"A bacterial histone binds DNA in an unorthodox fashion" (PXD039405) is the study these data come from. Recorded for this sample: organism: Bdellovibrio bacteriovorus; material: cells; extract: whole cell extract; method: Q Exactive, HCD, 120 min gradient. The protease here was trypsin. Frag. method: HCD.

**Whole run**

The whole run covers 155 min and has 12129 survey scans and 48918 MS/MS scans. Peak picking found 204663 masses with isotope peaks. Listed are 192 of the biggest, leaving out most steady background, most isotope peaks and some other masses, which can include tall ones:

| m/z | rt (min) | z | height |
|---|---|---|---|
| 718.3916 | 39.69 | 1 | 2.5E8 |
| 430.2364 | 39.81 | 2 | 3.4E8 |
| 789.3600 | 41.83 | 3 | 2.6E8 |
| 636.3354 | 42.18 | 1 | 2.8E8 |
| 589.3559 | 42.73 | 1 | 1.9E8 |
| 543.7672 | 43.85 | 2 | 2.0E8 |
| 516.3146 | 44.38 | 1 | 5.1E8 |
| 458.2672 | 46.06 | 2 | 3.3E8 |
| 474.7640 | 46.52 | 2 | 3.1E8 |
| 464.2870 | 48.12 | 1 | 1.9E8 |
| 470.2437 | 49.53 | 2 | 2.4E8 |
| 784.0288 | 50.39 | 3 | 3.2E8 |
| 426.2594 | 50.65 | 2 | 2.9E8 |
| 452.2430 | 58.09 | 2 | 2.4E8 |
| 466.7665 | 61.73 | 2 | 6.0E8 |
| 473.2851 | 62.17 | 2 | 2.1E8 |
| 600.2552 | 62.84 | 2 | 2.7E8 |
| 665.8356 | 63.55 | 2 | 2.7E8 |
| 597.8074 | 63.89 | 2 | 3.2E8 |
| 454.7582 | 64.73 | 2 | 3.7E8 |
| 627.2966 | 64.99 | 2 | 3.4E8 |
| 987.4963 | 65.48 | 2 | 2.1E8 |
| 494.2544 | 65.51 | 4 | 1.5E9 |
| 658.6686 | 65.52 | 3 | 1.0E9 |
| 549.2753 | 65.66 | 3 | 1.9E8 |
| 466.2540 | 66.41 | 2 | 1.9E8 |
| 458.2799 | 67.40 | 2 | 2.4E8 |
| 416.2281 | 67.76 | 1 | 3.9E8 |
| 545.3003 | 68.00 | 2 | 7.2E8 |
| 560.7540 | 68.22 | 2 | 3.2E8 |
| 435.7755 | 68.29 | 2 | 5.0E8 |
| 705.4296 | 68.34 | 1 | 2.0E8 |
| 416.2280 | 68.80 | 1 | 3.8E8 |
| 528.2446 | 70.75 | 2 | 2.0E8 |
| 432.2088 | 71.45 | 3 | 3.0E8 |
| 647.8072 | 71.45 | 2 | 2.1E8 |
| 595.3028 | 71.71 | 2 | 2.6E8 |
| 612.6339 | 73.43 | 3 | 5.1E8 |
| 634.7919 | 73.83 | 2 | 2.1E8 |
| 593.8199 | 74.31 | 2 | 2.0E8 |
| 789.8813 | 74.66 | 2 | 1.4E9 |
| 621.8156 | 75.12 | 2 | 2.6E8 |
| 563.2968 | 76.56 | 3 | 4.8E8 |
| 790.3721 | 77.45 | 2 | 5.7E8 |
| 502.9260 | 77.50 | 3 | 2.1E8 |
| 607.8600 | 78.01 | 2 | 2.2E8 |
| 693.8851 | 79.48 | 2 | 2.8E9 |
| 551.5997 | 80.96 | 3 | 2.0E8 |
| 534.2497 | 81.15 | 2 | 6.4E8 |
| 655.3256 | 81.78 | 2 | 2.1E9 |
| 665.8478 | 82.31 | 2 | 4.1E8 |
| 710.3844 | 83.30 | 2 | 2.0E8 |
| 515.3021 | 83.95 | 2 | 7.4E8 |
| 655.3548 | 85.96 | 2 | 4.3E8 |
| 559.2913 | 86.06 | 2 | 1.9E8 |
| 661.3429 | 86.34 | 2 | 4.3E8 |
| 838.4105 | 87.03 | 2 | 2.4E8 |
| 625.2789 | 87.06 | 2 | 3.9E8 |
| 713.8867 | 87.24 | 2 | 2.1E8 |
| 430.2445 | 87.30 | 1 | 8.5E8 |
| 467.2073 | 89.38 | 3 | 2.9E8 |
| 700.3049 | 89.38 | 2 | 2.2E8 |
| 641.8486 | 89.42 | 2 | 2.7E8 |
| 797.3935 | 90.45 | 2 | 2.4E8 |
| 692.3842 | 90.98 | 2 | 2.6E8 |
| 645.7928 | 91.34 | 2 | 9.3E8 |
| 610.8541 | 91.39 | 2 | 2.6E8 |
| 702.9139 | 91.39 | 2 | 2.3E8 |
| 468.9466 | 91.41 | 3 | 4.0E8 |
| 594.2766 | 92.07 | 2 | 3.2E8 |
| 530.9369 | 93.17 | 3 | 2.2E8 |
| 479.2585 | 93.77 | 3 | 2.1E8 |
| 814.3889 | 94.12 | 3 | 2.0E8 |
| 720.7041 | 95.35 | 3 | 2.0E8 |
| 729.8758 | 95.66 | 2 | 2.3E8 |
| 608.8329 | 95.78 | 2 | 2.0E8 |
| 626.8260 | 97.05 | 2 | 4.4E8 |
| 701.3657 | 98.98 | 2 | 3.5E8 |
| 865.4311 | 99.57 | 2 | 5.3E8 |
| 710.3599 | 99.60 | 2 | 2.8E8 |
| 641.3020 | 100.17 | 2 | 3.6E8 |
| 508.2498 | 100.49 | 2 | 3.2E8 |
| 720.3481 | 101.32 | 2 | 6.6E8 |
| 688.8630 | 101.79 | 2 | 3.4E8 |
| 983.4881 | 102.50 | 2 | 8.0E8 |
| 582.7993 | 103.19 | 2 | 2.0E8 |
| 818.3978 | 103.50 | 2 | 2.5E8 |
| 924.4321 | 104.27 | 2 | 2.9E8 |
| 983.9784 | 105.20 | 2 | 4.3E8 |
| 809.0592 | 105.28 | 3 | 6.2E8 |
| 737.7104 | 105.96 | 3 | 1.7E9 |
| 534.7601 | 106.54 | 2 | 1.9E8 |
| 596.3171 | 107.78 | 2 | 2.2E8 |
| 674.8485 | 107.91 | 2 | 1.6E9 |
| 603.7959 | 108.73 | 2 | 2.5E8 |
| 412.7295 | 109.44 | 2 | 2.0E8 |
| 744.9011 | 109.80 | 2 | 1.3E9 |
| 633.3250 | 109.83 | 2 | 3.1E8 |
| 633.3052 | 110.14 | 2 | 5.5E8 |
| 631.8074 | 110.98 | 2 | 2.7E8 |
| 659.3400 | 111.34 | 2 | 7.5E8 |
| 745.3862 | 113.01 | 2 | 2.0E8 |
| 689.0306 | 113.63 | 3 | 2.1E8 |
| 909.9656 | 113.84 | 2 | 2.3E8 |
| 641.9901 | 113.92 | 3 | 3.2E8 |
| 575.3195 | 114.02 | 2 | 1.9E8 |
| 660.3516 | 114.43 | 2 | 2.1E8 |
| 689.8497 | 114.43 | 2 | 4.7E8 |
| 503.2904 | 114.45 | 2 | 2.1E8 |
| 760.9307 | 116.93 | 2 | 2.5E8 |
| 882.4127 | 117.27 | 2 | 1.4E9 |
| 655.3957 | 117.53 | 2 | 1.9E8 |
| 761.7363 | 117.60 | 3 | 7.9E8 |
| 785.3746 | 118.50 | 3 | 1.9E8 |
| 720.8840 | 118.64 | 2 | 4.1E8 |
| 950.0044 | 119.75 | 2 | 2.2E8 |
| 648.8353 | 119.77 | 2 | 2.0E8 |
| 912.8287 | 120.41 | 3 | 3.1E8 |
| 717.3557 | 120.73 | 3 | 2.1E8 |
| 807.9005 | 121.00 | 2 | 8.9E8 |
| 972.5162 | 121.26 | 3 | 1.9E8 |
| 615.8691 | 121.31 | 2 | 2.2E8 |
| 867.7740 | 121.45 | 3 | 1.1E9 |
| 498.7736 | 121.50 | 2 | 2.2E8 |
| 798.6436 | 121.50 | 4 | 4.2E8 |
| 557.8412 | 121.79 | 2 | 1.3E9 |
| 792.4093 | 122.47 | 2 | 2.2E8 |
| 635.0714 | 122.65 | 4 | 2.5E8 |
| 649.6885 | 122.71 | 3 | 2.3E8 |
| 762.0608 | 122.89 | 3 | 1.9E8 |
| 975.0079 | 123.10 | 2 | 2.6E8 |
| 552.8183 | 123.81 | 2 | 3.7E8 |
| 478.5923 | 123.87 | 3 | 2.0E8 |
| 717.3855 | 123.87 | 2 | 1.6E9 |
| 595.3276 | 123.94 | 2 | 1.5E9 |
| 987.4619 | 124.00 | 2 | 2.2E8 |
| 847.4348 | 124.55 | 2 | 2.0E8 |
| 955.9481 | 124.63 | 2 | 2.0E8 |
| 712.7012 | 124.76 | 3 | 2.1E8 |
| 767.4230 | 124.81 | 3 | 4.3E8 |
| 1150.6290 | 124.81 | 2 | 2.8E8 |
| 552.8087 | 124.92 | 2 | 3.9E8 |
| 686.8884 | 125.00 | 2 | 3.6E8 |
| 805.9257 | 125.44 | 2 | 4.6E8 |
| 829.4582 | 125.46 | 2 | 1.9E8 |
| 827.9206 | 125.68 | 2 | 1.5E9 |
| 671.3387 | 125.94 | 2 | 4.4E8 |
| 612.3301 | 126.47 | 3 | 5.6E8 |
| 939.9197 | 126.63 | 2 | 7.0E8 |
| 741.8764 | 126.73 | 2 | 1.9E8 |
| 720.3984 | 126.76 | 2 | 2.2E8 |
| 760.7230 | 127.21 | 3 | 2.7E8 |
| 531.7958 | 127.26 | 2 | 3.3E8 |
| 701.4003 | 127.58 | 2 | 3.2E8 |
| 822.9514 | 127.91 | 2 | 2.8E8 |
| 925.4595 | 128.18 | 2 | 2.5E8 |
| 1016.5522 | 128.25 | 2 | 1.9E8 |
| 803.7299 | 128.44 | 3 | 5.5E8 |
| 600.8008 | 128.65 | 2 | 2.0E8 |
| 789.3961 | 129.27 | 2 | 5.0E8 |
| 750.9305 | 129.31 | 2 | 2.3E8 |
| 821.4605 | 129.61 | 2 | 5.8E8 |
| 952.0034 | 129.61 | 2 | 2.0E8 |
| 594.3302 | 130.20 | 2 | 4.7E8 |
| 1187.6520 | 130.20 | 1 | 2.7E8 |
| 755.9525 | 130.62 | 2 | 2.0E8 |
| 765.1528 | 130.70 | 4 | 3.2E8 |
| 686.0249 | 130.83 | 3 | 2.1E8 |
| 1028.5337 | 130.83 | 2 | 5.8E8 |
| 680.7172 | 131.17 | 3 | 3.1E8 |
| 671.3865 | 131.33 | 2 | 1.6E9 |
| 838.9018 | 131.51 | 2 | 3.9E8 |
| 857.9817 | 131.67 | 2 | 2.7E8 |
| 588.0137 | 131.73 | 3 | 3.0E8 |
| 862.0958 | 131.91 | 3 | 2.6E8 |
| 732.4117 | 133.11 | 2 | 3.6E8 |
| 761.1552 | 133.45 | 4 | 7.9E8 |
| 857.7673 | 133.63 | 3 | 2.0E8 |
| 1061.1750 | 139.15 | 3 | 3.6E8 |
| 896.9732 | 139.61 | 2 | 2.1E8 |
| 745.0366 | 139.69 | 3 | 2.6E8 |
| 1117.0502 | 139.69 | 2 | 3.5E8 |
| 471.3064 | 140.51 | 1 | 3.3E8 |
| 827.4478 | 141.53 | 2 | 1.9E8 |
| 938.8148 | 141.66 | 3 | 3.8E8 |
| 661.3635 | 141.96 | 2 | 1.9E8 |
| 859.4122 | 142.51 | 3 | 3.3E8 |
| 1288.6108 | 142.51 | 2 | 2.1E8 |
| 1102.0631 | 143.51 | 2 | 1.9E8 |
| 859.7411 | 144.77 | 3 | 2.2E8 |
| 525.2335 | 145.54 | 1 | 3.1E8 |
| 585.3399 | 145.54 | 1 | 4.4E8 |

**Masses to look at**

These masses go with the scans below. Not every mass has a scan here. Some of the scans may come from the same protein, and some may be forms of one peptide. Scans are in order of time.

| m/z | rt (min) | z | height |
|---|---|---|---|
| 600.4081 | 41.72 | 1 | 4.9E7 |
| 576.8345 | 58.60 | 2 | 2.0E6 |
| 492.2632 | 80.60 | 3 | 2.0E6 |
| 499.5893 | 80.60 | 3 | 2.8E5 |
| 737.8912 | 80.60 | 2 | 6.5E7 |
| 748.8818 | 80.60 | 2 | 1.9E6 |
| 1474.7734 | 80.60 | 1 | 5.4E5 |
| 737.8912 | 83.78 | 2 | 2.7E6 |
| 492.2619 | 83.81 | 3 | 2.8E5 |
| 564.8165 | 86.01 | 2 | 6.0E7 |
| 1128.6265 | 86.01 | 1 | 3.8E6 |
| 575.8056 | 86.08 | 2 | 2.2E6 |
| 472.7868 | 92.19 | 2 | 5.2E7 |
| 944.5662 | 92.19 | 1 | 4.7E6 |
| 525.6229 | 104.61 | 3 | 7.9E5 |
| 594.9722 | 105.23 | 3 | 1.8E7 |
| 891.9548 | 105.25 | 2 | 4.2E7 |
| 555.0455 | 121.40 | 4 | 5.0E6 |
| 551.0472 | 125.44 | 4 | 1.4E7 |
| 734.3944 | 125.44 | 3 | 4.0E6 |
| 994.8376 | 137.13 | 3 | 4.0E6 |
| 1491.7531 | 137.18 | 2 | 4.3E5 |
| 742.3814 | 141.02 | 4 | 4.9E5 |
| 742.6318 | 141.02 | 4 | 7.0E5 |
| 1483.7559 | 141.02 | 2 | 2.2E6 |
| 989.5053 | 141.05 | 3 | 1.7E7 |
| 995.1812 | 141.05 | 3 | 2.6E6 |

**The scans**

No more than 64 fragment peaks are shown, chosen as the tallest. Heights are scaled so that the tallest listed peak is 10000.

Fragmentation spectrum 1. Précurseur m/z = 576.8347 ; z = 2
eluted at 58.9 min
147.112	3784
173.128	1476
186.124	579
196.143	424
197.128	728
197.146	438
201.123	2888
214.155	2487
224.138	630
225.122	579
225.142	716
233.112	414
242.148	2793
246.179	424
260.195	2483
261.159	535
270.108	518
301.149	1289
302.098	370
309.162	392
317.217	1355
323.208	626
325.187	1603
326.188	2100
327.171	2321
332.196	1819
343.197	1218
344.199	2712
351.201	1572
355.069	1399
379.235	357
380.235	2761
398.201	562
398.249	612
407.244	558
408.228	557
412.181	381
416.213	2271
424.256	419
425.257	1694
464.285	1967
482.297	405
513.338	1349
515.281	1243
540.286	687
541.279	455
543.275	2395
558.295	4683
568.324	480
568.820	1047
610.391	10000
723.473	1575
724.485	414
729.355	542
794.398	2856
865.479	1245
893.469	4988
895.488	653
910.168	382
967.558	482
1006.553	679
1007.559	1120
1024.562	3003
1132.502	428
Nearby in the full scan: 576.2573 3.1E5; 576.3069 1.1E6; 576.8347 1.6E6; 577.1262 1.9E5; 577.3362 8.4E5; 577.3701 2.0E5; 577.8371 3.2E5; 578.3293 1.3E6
ID: KGDELPPGVIK, confident
Protein: DNA-directed RNA polymerase subunit beta (rpoB, Q6MJ09)
Peak assignments: 147.11 [y1 +K]; 260.20 [y2 +I]; 513.34 [y5 +PGV]; 610.39 [y6 +P]; 723.47 [y7 +L]; 1024.56 [y10 +GDE]; 186.12 [b2 +KG]; 301.15 [b3 +D]; 543.28 [b5 +EL]; 794.40 [b8 +PPG]; 893.47 [b9 +V]; 1006.55 [b10 +I]; 412.18 [b4-H2O]; 515.28 [a5]; 865.48 [a9]; 568.32 [p-NH3++]; 302.10 [int GDE]; 351.20 [int PPGV]; 464.29 [int PPGVI]

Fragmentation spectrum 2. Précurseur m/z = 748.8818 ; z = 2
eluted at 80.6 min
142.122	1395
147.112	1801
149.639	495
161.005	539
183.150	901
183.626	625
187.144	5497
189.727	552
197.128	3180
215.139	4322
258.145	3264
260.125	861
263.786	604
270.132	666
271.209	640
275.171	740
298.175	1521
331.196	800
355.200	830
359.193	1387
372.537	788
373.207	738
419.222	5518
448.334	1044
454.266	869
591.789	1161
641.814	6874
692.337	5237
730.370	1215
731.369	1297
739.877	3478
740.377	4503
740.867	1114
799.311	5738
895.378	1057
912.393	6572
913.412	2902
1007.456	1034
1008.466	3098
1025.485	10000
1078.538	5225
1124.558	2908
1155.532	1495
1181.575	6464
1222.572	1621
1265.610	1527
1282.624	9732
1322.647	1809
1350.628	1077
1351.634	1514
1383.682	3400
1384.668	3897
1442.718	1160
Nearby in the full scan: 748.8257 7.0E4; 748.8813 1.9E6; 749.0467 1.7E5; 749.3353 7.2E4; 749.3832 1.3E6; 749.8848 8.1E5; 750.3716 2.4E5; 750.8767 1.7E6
ID: ITTGVLLNEDGSQK and a sodium ion in place of a proton (+21.982 Da), position not fixed by the fragments, probable
Protein: DNA-directed RNA polymerase subunit beta (rpoB, Q6MJ09)
Peak assignments: 147.11 [y1 +K]; 275.17 [y2 +Q]; 419.22 [y4 +GS]; 799.31 [y7 +NE[+21.9819]D]; 912.39 [y8 +L]; 1025.49 [y9 +L]; 1124.56 [y10 +V]; 1181.58 [y11 +G]; 1282.62 [y12 +T]; 641.81 [y12++]; 1383.68 [y13 +T]; 692.34 [y13++]; 215.14 [b2 +IT]; 373.21 [b4 +TG]; 1078.54 [b10]; 258.15 [y2-NH3]; 895.38 [y8-NH3]; 1008.47 [y9-NH3]; 1265.61 [y12-NH3]; 197.13 [b2-H2O]; 298.18 [b3-H2O]; 355.20 [b4-H2O]; 454.27 [b5-H2O]; 187.14 [a2]; 739.88 [p-H2O++]; 260.13 [int TTG]; 359.19 [int TTGV]; 740.38 [p-H2O++ M+1]

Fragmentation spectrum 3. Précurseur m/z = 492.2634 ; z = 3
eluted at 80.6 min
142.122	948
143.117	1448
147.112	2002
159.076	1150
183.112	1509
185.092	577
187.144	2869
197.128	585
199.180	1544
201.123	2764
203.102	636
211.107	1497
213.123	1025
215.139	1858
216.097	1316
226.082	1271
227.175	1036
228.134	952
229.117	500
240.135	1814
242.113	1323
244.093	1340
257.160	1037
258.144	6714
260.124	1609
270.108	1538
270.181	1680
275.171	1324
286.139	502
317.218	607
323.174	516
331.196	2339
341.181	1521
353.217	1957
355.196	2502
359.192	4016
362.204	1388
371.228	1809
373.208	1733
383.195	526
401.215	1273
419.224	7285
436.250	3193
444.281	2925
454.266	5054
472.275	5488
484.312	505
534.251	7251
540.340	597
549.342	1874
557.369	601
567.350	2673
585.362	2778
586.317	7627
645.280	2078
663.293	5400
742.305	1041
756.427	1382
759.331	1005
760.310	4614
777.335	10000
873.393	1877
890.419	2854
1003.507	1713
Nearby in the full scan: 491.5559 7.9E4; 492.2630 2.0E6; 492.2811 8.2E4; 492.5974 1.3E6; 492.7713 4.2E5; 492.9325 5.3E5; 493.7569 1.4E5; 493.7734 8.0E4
Relative to scan 2, the neutral mass is about 21.98 Da lighter. Recurring here: that scan's b2, b4, y1, y2 and y4. Moved by the same mass: scan 2's y7 to 777.34, y8 to 890.42, y9 to 1003.51.
ID: ITTGVLLNEDGSQK, confident
Protein: DNA-directed RNA polymerase subunit beta (rpoB, Q6MJ09)
Peak assignments: 147.11 [y1 +K]; 275.17 [y2 +Q]; 362.20 [y3 +S]; 419.22 [y4 +G]; 534.25 [y5 +D]; 663.29 [y6 +E]; 777.34 [y7 +N]; 890.42 [y8 +L]; 1003.51 [y9 +L]; 215.14 [b2 +IT]; 373.21 [b4 +TG]; 472.28 [b5 +V]; 585.36 [b6 +L]; 257.16 [y2-H2O]; 258.14 [y2-NH3]; 401.22 [y4-H2O]; 645.28 [y6-H2O]; 759.33 [y7-H2O]; 760.31 [y7-NH3]; 873.39 [y8-NH3]; 197.13 [b2-H2O]; 355.20 [b4-H2O]; 454.27 [b5-H2O]; 567.35 [b6-H2O]; 187.14 [a2]; 444.28 [a5]; 557.37 [a6]; 159.08 [int TG]; 185.09 [int TT-H2O]; 199.18 [int LL-CO]; 203.10 [int TT]; 216.10 [int SQ]; 226.08 [int NE-H2O]; 227.18 [int LL]; 228.13 [int LN]; 242.11 [int TTG-H2O]; 244.09 [int NE]; 260.12 [int TTG]; 270.18 [int GVL]; 359.19 [int TTGV]; 371.23 [int TGVL]

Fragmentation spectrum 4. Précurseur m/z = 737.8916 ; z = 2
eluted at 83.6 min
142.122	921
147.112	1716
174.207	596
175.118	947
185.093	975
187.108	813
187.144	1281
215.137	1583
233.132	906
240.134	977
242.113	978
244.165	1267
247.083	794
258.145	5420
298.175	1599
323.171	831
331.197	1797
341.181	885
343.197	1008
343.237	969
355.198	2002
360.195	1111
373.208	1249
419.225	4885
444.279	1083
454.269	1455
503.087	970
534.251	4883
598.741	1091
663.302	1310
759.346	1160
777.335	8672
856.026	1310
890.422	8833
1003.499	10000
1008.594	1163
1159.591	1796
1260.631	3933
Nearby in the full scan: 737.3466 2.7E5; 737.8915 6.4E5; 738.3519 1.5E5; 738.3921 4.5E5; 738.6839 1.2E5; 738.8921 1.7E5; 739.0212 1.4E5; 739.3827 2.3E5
The same neutral mass as scan 3, at another charge, but 3 min later. Recurring here: scan 3's b4, y1, y4, y5, y6, y7, y8 and y9.
ID: ITTGVLLNEDGSQK, confident
Protein: DNA-directed RNA polymerase subunit beta (rpoB, Q6MJ09)
Peak assignments: 147.11 [y1 +K]; 419.23 [y4 +GSQ]; 534.25 [y5 +D]; 663.30 [y6 +E]; 777.34 [y7 +N]; 890.42 [y8 +L]; 1003.50 [y9 +L]; 1159.59 [y11 +GV]; 1260.63 [y12 +T]; 215.14 [b2 +IT]; 373.21 [b4 +TG]; 258.15 [y2-NH3]; 298.18 [b3-H2O]; 355.20 [b4-H2O]; 454.27 [b5-H2O]; 187.14 [a2]

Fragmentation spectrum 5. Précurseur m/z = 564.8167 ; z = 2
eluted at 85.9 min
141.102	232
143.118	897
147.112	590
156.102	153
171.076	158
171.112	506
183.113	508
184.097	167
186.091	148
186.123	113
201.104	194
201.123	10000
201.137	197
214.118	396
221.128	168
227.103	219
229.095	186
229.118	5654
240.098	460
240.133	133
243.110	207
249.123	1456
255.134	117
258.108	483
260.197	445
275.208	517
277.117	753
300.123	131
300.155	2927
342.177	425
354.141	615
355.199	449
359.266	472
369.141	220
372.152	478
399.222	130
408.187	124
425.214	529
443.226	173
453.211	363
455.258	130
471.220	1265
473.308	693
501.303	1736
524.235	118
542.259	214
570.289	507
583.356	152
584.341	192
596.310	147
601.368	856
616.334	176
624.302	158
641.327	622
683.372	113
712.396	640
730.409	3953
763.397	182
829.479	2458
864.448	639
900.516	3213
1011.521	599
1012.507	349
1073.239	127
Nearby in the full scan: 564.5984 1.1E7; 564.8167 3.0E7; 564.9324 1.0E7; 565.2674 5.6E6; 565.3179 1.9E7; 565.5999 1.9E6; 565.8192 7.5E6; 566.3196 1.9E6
ID: DLAVEQNVIK, confident
Protein: DNA-directed RNA polymerase subunit beta (rpoB, Q6MJ09)
Peak assignments: 147.11 [y1 +K]; 260.20 [y2 +I]; 359.27 [y3 +V]; 473.31 [y4 +N]; 601.37 [y5 +Q]; 730.41 [y6 +E]; 829.48 [y7 +V]; 900.52 [y8 +A]; 229.12 [b2 +DL]; 300.16 [b3 +A]; 399.22 [b4 +V]; 584.34 [y5-NH3]; 712.40 [y6-H2O]; 201.12 [a2]; 143.12 [int AV-CO]; 171.11 [int AV]; 186.12 [int NV-CO]; 214.12 [int NV]; 240.10 [int EQ-H2O]; 243.11 [int QN]; 258.11 [int EQ]; 342.18 [int QNV]; 354.14 [int EQN-H2O]; 372.15 [int EQN]; 455.26 [int QNVI]; 471.22 [int VEQN]

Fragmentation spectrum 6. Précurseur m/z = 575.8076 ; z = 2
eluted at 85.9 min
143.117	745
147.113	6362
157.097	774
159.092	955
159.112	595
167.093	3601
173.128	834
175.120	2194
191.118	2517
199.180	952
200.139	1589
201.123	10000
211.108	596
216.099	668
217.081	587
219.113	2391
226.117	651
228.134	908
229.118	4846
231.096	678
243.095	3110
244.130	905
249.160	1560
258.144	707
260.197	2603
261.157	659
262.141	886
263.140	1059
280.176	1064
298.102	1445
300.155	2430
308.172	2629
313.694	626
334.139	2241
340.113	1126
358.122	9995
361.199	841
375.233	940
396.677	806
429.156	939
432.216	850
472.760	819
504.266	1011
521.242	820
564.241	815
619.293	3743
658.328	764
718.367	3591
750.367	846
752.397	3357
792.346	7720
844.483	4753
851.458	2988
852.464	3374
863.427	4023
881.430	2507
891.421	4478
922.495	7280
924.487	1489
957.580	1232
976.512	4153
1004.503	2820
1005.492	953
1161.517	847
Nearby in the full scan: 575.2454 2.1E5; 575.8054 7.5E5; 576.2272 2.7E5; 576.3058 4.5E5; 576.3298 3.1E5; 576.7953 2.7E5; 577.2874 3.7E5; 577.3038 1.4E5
Against scan 5, the neutral mass is about 21.98 Da heavier. Recurring here: scan 5's b2, b3, y1 and y2. Shifted by that mass: scan 5's y6 to 752.40, y7 to 851.46, y8 to 922.50.
ID: DLAVEQNVIK with a sodium ion in place of a proton (+21.982 Da) (unlocalised), probable
Protein: DNA-directed RNA polymerase subunit beta (rpoB, Q6MJ09)
Peak assignments: 147.11 [y1 +K]; 260.20 [y2 +I]; 752.40 [y6]; 851.46 [y7 +V]; 922.50 [y8 +A]; 229.12 [b2 +DL]; 300.16 [b3 +A]; 792.35 [b7]; 891.42 [b8 +V]; 1004.50 [b9 +I]; 211.11 [b2-H2O]; 201.12 [a2]; 863.43 [a8]; 976.51 [a9]

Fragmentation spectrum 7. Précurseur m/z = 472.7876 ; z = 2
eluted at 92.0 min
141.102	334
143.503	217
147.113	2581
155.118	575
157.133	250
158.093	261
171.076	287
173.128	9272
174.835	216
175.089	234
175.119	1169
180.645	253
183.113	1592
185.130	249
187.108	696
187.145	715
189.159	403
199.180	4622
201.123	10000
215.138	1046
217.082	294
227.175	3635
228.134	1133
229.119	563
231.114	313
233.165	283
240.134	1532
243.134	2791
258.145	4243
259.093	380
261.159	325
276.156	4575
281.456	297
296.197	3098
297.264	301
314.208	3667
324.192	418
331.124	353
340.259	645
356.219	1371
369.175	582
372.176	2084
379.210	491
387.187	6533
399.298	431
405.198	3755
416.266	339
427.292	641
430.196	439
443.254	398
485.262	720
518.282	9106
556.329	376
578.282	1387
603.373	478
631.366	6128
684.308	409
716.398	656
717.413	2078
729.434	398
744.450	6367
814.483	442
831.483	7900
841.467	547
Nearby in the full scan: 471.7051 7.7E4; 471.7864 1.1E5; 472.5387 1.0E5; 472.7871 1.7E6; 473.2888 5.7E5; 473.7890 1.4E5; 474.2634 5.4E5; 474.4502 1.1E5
ID: LSLIIEEK, confident
Protein: DNA-directed RNA polymerase subunit beta (rpoB, Q6MJ09)
Peak assignments: 147.11 [y1 +K]; 276.16 [y2 +E]; 405.20 [y3 +E]; 518.28 [y4 +I]; 631.37 [y5 +I]; 744.45 [y6 +L]; 831.48 [y7 +S]; 201.12 [b2 +LS]; 314.21 [b3 +L]; 427.29 [b4 +I]; 258.15 [y2-H2O]; 387.19 [y3-H2O]; 183.11 [b2-H2O]; 296.20 [b3-H2O]; 173.13 [a2]; 399.30 [a4]; 199.18 [int LI-CO]; 215.14 [int IE-CO]; 227.18 [int LI]; 243.13 [int IE]; 259.09 [int EE]; 340.26 [int LII]; 356.22 [int IIE]; 372.18 [int IEE]; 485.26 [int IIEE]

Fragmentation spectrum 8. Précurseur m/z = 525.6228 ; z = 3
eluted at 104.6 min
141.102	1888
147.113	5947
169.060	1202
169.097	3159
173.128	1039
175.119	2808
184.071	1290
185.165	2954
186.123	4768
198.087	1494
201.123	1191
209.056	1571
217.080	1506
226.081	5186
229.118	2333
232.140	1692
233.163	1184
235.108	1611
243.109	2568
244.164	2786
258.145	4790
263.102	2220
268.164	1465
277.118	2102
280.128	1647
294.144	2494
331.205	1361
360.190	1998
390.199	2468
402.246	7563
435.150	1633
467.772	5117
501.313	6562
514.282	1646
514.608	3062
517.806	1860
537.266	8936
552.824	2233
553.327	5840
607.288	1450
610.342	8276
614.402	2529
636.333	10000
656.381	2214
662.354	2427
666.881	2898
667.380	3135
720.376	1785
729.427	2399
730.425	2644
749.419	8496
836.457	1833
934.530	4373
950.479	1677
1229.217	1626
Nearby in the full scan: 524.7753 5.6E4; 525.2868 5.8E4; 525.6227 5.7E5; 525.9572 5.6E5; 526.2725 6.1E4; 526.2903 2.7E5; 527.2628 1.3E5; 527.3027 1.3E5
ID: NQLDAVK[+57.0215]LVFNEK, probable
Protein: DNA-directed RNA polymerase subunit beta (rpoB, Q6MJ09)
Peak assignments: 147.11 [y1 +K]; 390.20 [y3 +NE]; 537.27 [y4 +F]; 636.33 [y5 +V]; 749.42 [y6 +L]; 934.53 [y7 +K[+57.0215]]; 467.77 [y7++]; 552.82 [y9++ +AV]; 610.34 [y10++ +D]; 666.88 [y11++ +L]; 243.11 [b2 +NQ]; 258.15 [y2-H2O]; 226.08 [b2-NH3]; 201.12 [int LD-CO]; 229.12 [int LD]; 667.38 [y11++ M+1]

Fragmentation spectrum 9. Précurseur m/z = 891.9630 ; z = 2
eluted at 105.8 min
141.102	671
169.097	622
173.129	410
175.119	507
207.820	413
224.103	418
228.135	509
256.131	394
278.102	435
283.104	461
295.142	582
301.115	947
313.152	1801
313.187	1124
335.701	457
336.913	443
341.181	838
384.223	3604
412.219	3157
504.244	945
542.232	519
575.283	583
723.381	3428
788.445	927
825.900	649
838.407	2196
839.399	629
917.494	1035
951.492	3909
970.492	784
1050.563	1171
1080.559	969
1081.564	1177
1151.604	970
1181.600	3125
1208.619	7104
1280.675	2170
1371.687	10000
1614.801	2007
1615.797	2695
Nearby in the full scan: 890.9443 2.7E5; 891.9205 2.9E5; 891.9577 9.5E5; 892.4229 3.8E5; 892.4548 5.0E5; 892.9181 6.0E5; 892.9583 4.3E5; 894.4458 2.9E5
ID: APSGVYGTVIDAQVYSR, probable
Protein: DNA-directed RNA polymerase subunit beta (rpoB, Q6MJ09)
Peak assignments: 175.12 [y1 +R]; 723.38 [y6]; 838.41 [y7 +D]; 951.49 [y8 +I]; 1050.56 [y9 +V]; 1151.60 [y10 +T]; 1208.62 [y11 +G]; 1371.69 [y12 +Y]; 1614.80 [y15 +SGV]; 169.10 [b2 +AP]; 256.13 [b3 +S]; 313.15 [b4 +G]; 412.22 [b5 +V]; 575.28 [b6 +Y]; 295.14 [b4-H2O]; 141.10 [a2]; 228.14 [a3]; 384.22 [a5]; 341.18 [int PSGV]; 504.24 [int PSGVY]; 1615.80 [y15 M+1]

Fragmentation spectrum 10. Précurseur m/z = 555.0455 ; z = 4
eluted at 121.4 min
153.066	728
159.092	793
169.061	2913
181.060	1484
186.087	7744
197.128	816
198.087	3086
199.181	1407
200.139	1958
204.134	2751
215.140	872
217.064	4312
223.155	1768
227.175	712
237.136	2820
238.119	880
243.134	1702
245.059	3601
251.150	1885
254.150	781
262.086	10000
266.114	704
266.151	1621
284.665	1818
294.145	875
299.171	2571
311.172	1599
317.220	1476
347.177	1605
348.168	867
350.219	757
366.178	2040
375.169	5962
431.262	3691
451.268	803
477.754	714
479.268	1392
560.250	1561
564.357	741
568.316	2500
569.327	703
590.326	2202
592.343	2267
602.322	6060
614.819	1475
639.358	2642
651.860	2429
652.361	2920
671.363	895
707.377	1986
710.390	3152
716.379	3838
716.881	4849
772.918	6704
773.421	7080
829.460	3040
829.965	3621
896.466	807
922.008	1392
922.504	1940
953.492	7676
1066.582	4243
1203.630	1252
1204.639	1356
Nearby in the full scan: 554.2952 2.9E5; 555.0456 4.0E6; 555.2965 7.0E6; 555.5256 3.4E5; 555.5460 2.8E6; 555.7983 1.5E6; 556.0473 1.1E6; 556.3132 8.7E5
ID: M[+15.9949]NIGQILEVHLGWAAHNLGK, confident
Protein: DNA-directed RNA polymerase subunit beta (rpoB, Q6MJ09)
Peak assignments: 204.13 [y2 +GK]; 317.22 [y3 +L]; 431.26 [y4 +N]; 568.32 [y5 +H]; 284.67 [y5++]; 639.36 [y6 +A]; 710.39 [y7 +A]; 896.47 [y8 +W]; 953.49 [y9 +G]; 1066.58 [y10 +L]; 1203.63 [y11 +H]; 602.32 [y11++]; 651.86 [y12++ +V]; 716.38 [y13++ +E]; 772.92 [y14++ +L]; 829.46 [y15++ +I]; 922.01 [y17++ +GQ]; 262.09 [b2 +M[+15.9949]N]; 375.17 [b3 +I]; 560.25 [b5 +GQ]; 707.38 [y13-H2O++]; 198.09 [b2-CH4SO]; 245.06 [b2-NH3]; 311.17 [b3-CH4SO]; 347.18 [a3]; 186.09 [int GQ]; 199.18 [int IL-CO]; 215.14 [int LE-CO]; 223.16 [int HL-CO]; 227.18 [int IL]; 237.14 [int VH]; 243.13 [int LE]; 251.15 [int HL]; 299.17 [int IGQ]; 348.17 [int EVH-H2O]; 350.22 [int VHL]; 366.18 [int EVH]; 159.09 [immonium W]; 652.36 [y12++ M+1]; 716.88 [y13++ M+1]; 773.42 [y14++ M+1]; 829.97 [y15++ M+1]; 922.50 [y17++ M+1]; 1204.64 [y11 M+1]

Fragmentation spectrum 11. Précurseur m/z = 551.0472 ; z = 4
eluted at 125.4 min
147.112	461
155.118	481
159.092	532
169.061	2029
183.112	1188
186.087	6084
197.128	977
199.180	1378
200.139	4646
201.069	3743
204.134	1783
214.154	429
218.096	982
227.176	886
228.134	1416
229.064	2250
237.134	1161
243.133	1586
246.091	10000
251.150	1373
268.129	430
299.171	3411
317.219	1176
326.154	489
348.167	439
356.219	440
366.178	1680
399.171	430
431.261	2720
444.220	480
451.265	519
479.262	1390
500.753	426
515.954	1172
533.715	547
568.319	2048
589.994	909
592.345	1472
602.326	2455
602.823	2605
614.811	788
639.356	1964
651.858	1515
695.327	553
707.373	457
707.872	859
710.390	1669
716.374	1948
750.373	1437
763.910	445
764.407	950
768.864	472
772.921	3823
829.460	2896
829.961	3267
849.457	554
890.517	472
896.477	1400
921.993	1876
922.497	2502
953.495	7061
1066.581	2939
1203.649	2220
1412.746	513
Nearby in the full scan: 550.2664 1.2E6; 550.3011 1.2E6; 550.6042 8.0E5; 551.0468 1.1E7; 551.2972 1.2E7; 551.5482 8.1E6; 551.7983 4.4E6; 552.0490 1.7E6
Relative to scan 10, this peptide measures about 15.99 Da lighter. Recurring here: that scan's y10, y11, y11++, y12++, y13++, y14++, y15++ and y17++. Moved by the same mass: that scan's b2 to 246.09.
ID: MNIGQILEVHLGWAAHNLGK, confident
Protein: DNA-directed RNA polymerase subunit beta (rpoB, Q6MJ09)
Peak assignments: 147.11 [y1 +K]; 204.13 [y2 +G]; 317.22 [y3 +L]; 431.26 [y4 +N]; 568.32 [y5 +H]; 639.36 [y6 +A]; 710.39 [y7 +A]; 896.48 [y8 +W]; 953.50 [y9 +G]; 1066.58 [y10 +L]; 1203.65 [y11 +H]; 602.33 [y11++]; 651.86 [y12++ +V]; 716.37 [y13++ +E]; 772.92 [y14++ +L]; 829.46 [y15++ +I]; 921.99 [y17++ +GQ]; 246.09 [b2 +MN]; 707.37 [y13-H2O++]; 707.87 [y13-NH3++]; 763.91 [y14-H2O++]; 764.41 [y14-NH3++]; 229.06 [b2-NH3]; 399.17 [b4-NH3]; 218.10 [a2]; 186.09 [int GQ]; 199.18 [int IL-CO]; 200.14 [int NI-CO]; 227.18 [int IL]; 228.13 [int NI]; 237.13 [int VH]; 243.13 [int LE]; 251.15 [int HL]; 299.17 [int IGQ]; 348.17 [int EVH-H2O]; 356.22 [int ILE]; 366.18 [int EVH]; 479.26 [int LEVH]; 159.09 [immonium W]; 602.82 [y11++ M+1]; 829.96 [y15++ M+1]; 922.50 [y17++ M+1]

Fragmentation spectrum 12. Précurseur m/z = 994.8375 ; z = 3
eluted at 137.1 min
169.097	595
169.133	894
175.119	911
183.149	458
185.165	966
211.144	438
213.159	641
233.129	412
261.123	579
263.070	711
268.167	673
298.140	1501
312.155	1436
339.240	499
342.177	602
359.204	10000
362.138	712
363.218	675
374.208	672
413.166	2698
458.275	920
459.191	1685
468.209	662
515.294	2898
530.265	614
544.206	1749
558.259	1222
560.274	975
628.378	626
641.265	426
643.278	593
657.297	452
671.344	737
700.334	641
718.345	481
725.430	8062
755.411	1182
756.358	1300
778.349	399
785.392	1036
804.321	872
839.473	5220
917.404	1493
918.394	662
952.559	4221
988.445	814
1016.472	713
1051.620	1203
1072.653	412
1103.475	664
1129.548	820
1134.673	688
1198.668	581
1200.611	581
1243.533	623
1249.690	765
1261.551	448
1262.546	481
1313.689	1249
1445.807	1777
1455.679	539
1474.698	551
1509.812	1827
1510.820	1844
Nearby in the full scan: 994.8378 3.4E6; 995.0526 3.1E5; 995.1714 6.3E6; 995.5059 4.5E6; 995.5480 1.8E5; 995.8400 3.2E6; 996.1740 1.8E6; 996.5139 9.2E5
ID: VLPAEDMPYLADGTPVDM[+15.9949]VLNPLGVPSR, confident
Protein: DNA-directed RNA polymerase subunit beta (rpoB, Q6MJ09)
Peak assignments: 175.12 [y1 +R]; 359.20 [y3 +PS]; 458.28 [y4 +V]; 515.29 [y5 +G]; 628.38 [y6 +L]; 725.43 [y7 +P]; 363.22 [y7++]; 839.47 [y8 +N]; 952.56 [y9 +L]; 1051.62 [y10 +V]; 1198.67 [y11 +M[+15.9949]]; 1313.69 [y12 +D]; 1509.81 [y14 +PV]; 755.41 [y14++]; 213.16 [b2 +VL]; 756.36 [b7]; 1016.47 [b9 +PY]; 1129.55 [b10 +L]; 342.18 [y3-NH3]; 1249.69 [y12-CH4SO]; 1445.81 [y14-CH4SO]; 1455.68 [b14-H2O]; 185.17 [a2]; 169.10 [int PA]; 183.15 [int LP-CO]; 211.14 [int LP]; 233.13 [int PY-CO]; 261.12 [int PY]; 263.07 [int DM[+15.9949]]; 268.17 [int PLG]; 298.14 [int PAE]; 312.16 [int PVD]; 362.14 [int VDM[+15.9949]]; 374.21 [int PYL]; 413.17 [int PAED]; 459.19 [int PVDM[+15.9949]]; 544.21 [int PAEDM]; 558.26 [int PVDM[+15.9949]V]; 560.27 [int PYLAD]; 671.34 [int PVDM[+15.9949]VL]; 1510.82 [y14 M+1]

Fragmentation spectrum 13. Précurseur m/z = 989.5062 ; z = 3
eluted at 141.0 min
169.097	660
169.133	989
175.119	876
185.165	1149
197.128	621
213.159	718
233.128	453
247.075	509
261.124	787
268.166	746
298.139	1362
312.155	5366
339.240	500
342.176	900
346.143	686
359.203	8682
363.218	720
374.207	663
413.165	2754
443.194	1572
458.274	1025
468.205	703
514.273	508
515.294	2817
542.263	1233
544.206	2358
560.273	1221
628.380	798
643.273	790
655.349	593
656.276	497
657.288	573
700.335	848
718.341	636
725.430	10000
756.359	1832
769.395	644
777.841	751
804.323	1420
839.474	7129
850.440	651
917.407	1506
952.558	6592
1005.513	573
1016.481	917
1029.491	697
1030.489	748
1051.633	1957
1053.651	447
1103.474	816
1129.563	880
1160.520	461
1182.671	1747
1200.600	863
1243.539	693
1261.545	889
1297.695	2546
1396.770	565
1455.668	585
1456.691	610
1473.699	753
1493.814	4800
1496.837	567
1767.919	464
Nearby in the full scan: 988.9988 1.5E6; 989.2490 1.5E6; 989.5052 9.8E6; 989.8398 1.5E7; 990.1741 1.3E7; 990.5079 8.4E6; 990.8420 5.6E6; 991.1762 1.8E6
Compared with scan 12, this peptide measures about 15.99 Da lighter. The peaks in common include scan 12's y4, y5, y6, y7, y7++, y8, y9 and y10. Shifted by that mass: that scan's y11 to 1182.67, y12 to 1297.70, y14 to 1493.81.
ID: VLPAEDMPYLADGTPVDMVLNPLGVPSR, confident
Protein: DNA-directed RNA polymerase subunit beta (rpoB, Q6MJ09)
Peak assignments: 175.12 [y1 +R]; 359.20 [y3 +PS]; 458.27 [y4 +V]; 515.29 [y5 +G]; 628.38 [y6 +L]; 725.43 [y7 +P]; 363.22 [y7++]; 839.47 [y8 +N]; 952.56 [y9 +L]; 1051.63 [y10 +V]; 1182.67 [y11 +M]; 1297.70 [y12 +D]; 1396.77 [y13 +V]; 1493.81 [y14 +P]; 213.16 [b2 +VL]; 756.36 [b7]; 1016.48 [b9 +PY]; 1129.56 [b10 +L]; 1200.60 [b11 +A]; 1473.70 [b14 +DGT]; 342.18 [y3-NH3]; 1455.67 [b14-H2O]; 185.17 [a2]; 169.10 [int PA]; 169.13 [int PV-CO]; 197.13 [int PV]; 233.13 [int PY-CO]; 247.08 [int DM]; 261.12 [int PY]; 268.17 [int PLG]; 298.14 [int PAE]; 312.16 [int PVD]; 346.14 [int VDM]; 374.21 [int PYL]; 413.17 [int PAED]; 443.19 [int PVDM]; 542.26 [int PVDMV]; 544.21 [int PAEDM]; 560.27 [int PYLAD]; 655.35 [int PVDMVL]

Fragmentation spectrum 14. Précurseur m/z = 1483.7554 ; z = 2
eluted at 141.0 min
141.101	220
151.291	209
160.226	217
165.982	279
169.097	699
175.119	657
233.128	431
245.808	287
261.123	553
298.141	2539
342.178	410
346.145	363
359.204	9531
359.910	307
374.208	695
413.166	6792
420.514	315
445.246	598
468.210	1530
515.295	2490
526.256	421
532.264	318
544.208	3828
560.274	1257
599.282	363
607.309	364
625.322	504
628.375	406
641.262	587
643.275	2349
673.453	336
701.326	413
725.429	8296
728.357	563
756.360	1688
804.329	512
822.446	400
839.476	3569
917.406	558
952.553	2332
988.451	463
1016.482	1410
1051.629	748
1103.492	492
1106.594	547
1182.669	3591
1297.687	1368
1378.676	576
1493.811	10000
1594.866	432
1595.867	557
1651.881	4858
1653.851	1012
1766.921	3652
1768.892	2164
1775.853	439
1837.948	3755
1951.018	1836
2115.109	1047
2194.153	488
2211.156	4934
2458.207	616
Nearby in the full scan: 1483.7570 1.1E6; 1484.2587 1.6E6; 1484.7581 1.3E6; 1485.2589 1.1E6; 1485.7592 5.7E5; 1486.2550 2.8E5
The same neutral mass as scan 13, in a different charge state and at about the same time. Shared peaks include that scan's y6, y7, y8, y9, y10, y11, y12 and y14.
ID: VLPAEDMPYLADGTPVDMVLNPLGVPSR, confident
Protein: DNA-directed RNA polymerase subunit beta (rpoB, Q6MJ09)
Peak assignments: 175.12 [y1 +R]; 359.20 [y3 +PS]; 515.30 [y5 +GV]; 628.38 [y6 +L]; 725.43 [y7 +P]; 839.48 [y8 +N]; 952.55 [y9 +L]; 1051.63 [y10 +V]; 1182.67 [y11 +M]; 1297.69 [y12 +D]; 1493.81 [y14 +PV]; 1594.87 [y15 +T]; 1651.88 [y16 +G]; 1766.92 [y17 +D]; 1837.95 [y18 +A]; 1951.02 [y19 +L]; 2211.16 [y21 +PY]; 625.32 [b6]; 756.36 [b7 +M]; 1016.48 [b9 +PY]; 342.18 [y3-NH3]; 822.45 [y8-NH3]; 2194.15 [y21-NH3]; 607.31 [b6-H2O]; 141.10 [int PA-CO]; 169.10 [int PA]; 233.13 [int PY-CO]; 261.12 [int PY]; 298.14 [int PAE]; 346.15 [int VDM]; 374.21 [int PYL]; 413.17 [int PAED]; 445.25 [int PYLA]; 544.21 [int PAEDM]; 560.27 [int PYLAD]; 641.26 [int PAEDMP]; 1595.87 [y15 M+1]

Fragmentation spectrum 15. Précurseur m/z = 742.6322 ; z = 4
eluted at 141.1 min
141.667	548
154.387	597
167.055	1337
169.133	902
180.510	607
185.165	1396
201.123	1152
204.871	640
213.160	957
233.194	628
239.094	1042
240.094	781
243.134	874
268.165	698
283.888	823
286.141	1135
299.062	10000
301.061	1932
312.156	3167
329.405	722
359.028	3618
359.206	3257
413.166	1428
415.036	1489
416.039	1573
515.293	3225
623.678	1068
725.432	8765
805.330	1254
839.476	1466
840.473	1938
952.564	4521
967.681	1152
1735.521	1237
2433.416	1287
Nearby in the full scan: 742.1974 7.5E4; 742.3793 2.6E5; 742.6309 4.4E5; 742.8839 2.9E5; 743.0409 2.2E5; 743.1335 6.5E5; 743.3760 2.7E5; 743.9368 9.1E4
ID: VLPAEDMPYLADGTPVDMVLNPLGVPSR isolated at M+1, possible
Protein: DNA-directed RNA polymerase subunit beta (rpoB, Q6MJ09), if the peptide is right
Peak assignments: 359.21 [y3 +PSR]; 515.29 [y5 +GV]; 725.43 [y7 +PL]; 839.48 [y8 +N]; 952.56 [y9 +L]; 213.16 [b2 +VL]; 185.17 [a2]; 268.17 [int PLG]; 312.16 [int PVD]; 413.17 [int PAED]; 840.47 [y8 M+1]

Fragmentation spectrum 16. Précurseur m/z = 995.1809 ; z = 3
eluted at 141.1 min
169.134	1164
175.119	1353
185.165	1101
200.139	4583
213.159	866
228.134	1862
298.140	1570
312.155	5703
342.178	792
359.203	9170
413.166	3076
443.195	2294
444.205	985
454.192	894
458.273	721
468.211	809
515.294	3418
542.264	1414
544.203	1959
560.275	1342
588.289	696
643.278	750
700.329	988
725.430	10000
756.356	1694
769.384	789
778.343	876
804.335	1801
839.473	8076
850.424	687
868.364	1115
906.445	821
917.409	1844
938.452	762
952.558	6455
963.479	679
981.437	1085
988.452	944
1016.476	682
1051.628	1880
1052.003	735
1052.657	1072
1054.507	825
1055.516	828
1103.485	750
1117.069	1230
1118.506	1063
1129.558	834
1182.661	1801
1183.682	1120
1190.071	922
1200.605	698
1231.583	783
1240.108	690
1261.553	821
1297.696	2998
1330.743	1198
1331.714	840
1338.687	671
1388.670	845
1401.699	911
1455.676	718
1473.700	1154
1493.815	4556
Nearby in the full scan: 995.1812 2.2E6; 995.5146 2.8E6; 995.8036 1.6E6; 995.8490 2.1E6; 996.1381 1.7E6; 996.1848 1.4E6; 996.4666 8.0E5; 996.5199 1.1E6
ID: VLPAEDMPYLADGTP[+15.9949]VDMVLNPLGVPSR isolated at M+1, possible / VLPAEDMPYLADGTPVDM[+15.9949]VLNPLGVPSR isolated at M+1, unlikely / VLPAEDM[+15.9949]PYLADGTPVDMVLNPLGVPSR isolated at M+1, unlikely
Protein: DNA-directed RNA polymerase subunit beta (rpoB, Q6MJ09)
Peak assignments (first sequence): 175.12 [y1 +R]; 359.20 [y3 +PS]; 458.27 [y4 +V]; 515.29 [y5 +G]; 725.43 [y7 +PL]; 839.47 [y8 +N]; 952.56 [y9 +L]; 1051.63 [y10 +V]; 1182.66 [y11 +M]; 1297.70 [y12 +D]; 213.16 [b2 +VL]; 756.36 [b7]; 1016.48 [b9 +PY]; 1129.56 [b10 +L]; 1200.61 [b11 +A]; 1473.70 [b14 +DGT]; 342.18 [y3-NH3]; 1455.68 [b14-H2O]; 185.17 [a2]; 200.14 [int LN-CO]; 228.13 [int LN]; 298.14 [int PAE]; 413.17 [int PAED]; 560.28 [int PYLAD]

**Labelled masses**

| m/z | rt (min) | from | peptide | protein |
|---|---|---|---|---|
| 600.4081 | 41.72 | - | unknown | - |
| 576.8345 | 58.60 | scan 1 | KGDELPPGVIK | rpoB |
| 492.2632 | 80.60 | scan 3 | ITTGVLLNEDGSQK | rpoB |
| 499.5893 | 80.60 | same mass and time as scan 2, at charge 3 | ITTGVLLNEDGSQK, carrying a sodium ion in place of a proton (+21.982 Da) at an undetermined site | rpoB |
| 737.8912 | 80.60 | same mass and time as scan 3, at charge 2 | ITTGVLLNEDGSQK | rpoB |
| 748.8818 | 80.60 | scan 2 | ITTGVLLNEDGSQK with a sodium ion in place of a proton (+21.982 Da) (unlocalised) | rpoB |
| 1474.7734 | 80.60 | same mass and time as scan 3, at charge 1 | ITTGVLLNEDGSQK | rpoB |
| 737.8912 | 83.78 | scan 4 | ITTGVLLNEDGSQK | rpoB |
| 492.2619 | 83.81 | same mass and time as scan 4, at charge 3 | ITTGVLLNEDGSQK | rpoB |
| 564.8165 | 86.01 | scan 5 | DLAVEQNVIK | rpoB |
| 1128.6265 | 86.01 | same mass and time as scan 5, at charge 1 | DLAVEQNVIK | rpoB |
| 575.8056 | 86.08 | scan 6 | DLAVEQNVIK and a sodium ion in place of a proton (+21.982 Da), position not fixed by the fragments | rpoB |
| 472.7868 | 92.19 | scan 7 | LSLIIEEK | rpoB |
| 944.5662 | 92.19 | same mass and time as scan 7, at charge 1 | LSLIIEEK | rpoB |
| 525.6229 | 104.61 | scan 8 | NQLDAVK[+57.0215]LVFNEK | rpoB |
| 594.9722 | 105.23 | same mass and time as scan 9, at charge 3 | APSGVYGTVIDAQVYSR | rpoB |
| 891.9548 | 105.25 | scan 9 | APSGVYGTVIDAQVYSR | rpoB |
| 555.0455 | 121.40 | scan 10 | M[+15.9949]NIGQILEVHLGWAAHNLGK | rpoB |
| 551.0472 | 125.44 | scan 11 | MNIGQILEVHLGWAAHNLGK | rpoB |
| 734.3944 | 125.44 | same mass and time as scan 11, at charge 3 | MNIGQILEVHLGWAAHNLGK | rpoB |
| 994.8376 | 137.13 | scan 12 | VLPAEDMPYLADGTPVDM[+15.9949]VLNPLGVPSR | rpoB |
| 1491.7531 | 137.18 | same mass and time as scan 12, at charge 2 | VLPAEDMPYLADGTPVDM[+15.9949]VLNPLGVPSR | rpoB |
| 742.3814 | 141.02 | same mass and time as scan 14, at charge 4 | VLPAEDMPYLADGTPVDMVLNPLGVPSR | rpoB |
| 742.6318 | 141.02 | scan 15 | VLPAEDMPYLADGTPVDMVLNPLGVPSR isolated at M+1 (uncertain) | rpoB, if the peptide is right |
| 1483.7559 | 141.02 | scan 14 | VLPAEDMPYLADGTPVDMVLNPLGVPSR | rpoB |
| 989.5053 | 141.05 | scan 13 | VLPAEDMPYLADGTPVDMVLNPLGVPSR | rpoB |
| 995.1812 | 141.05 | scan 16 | VLPAEDMPYLADGTP[+15.9949]VDMVLNPLGVPSR isolated at M+1 (site uncertain) | rpoB |

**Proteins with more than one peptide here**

- Scans 1, 2, 3, 4, 5, 6, 7, 8, 9, 10, 11, 12, 13, 14 and 16: 8 peptides of DNA-directed RNA polymerase subunit beta (rpoB, Q6MJ09). These scans cover residues 942-958, 967-974, 981-990, 1005-1018, 1061-1073, 1079-1089 and 1120-1167 of its 1412 residues. Scan 15 may belong here too.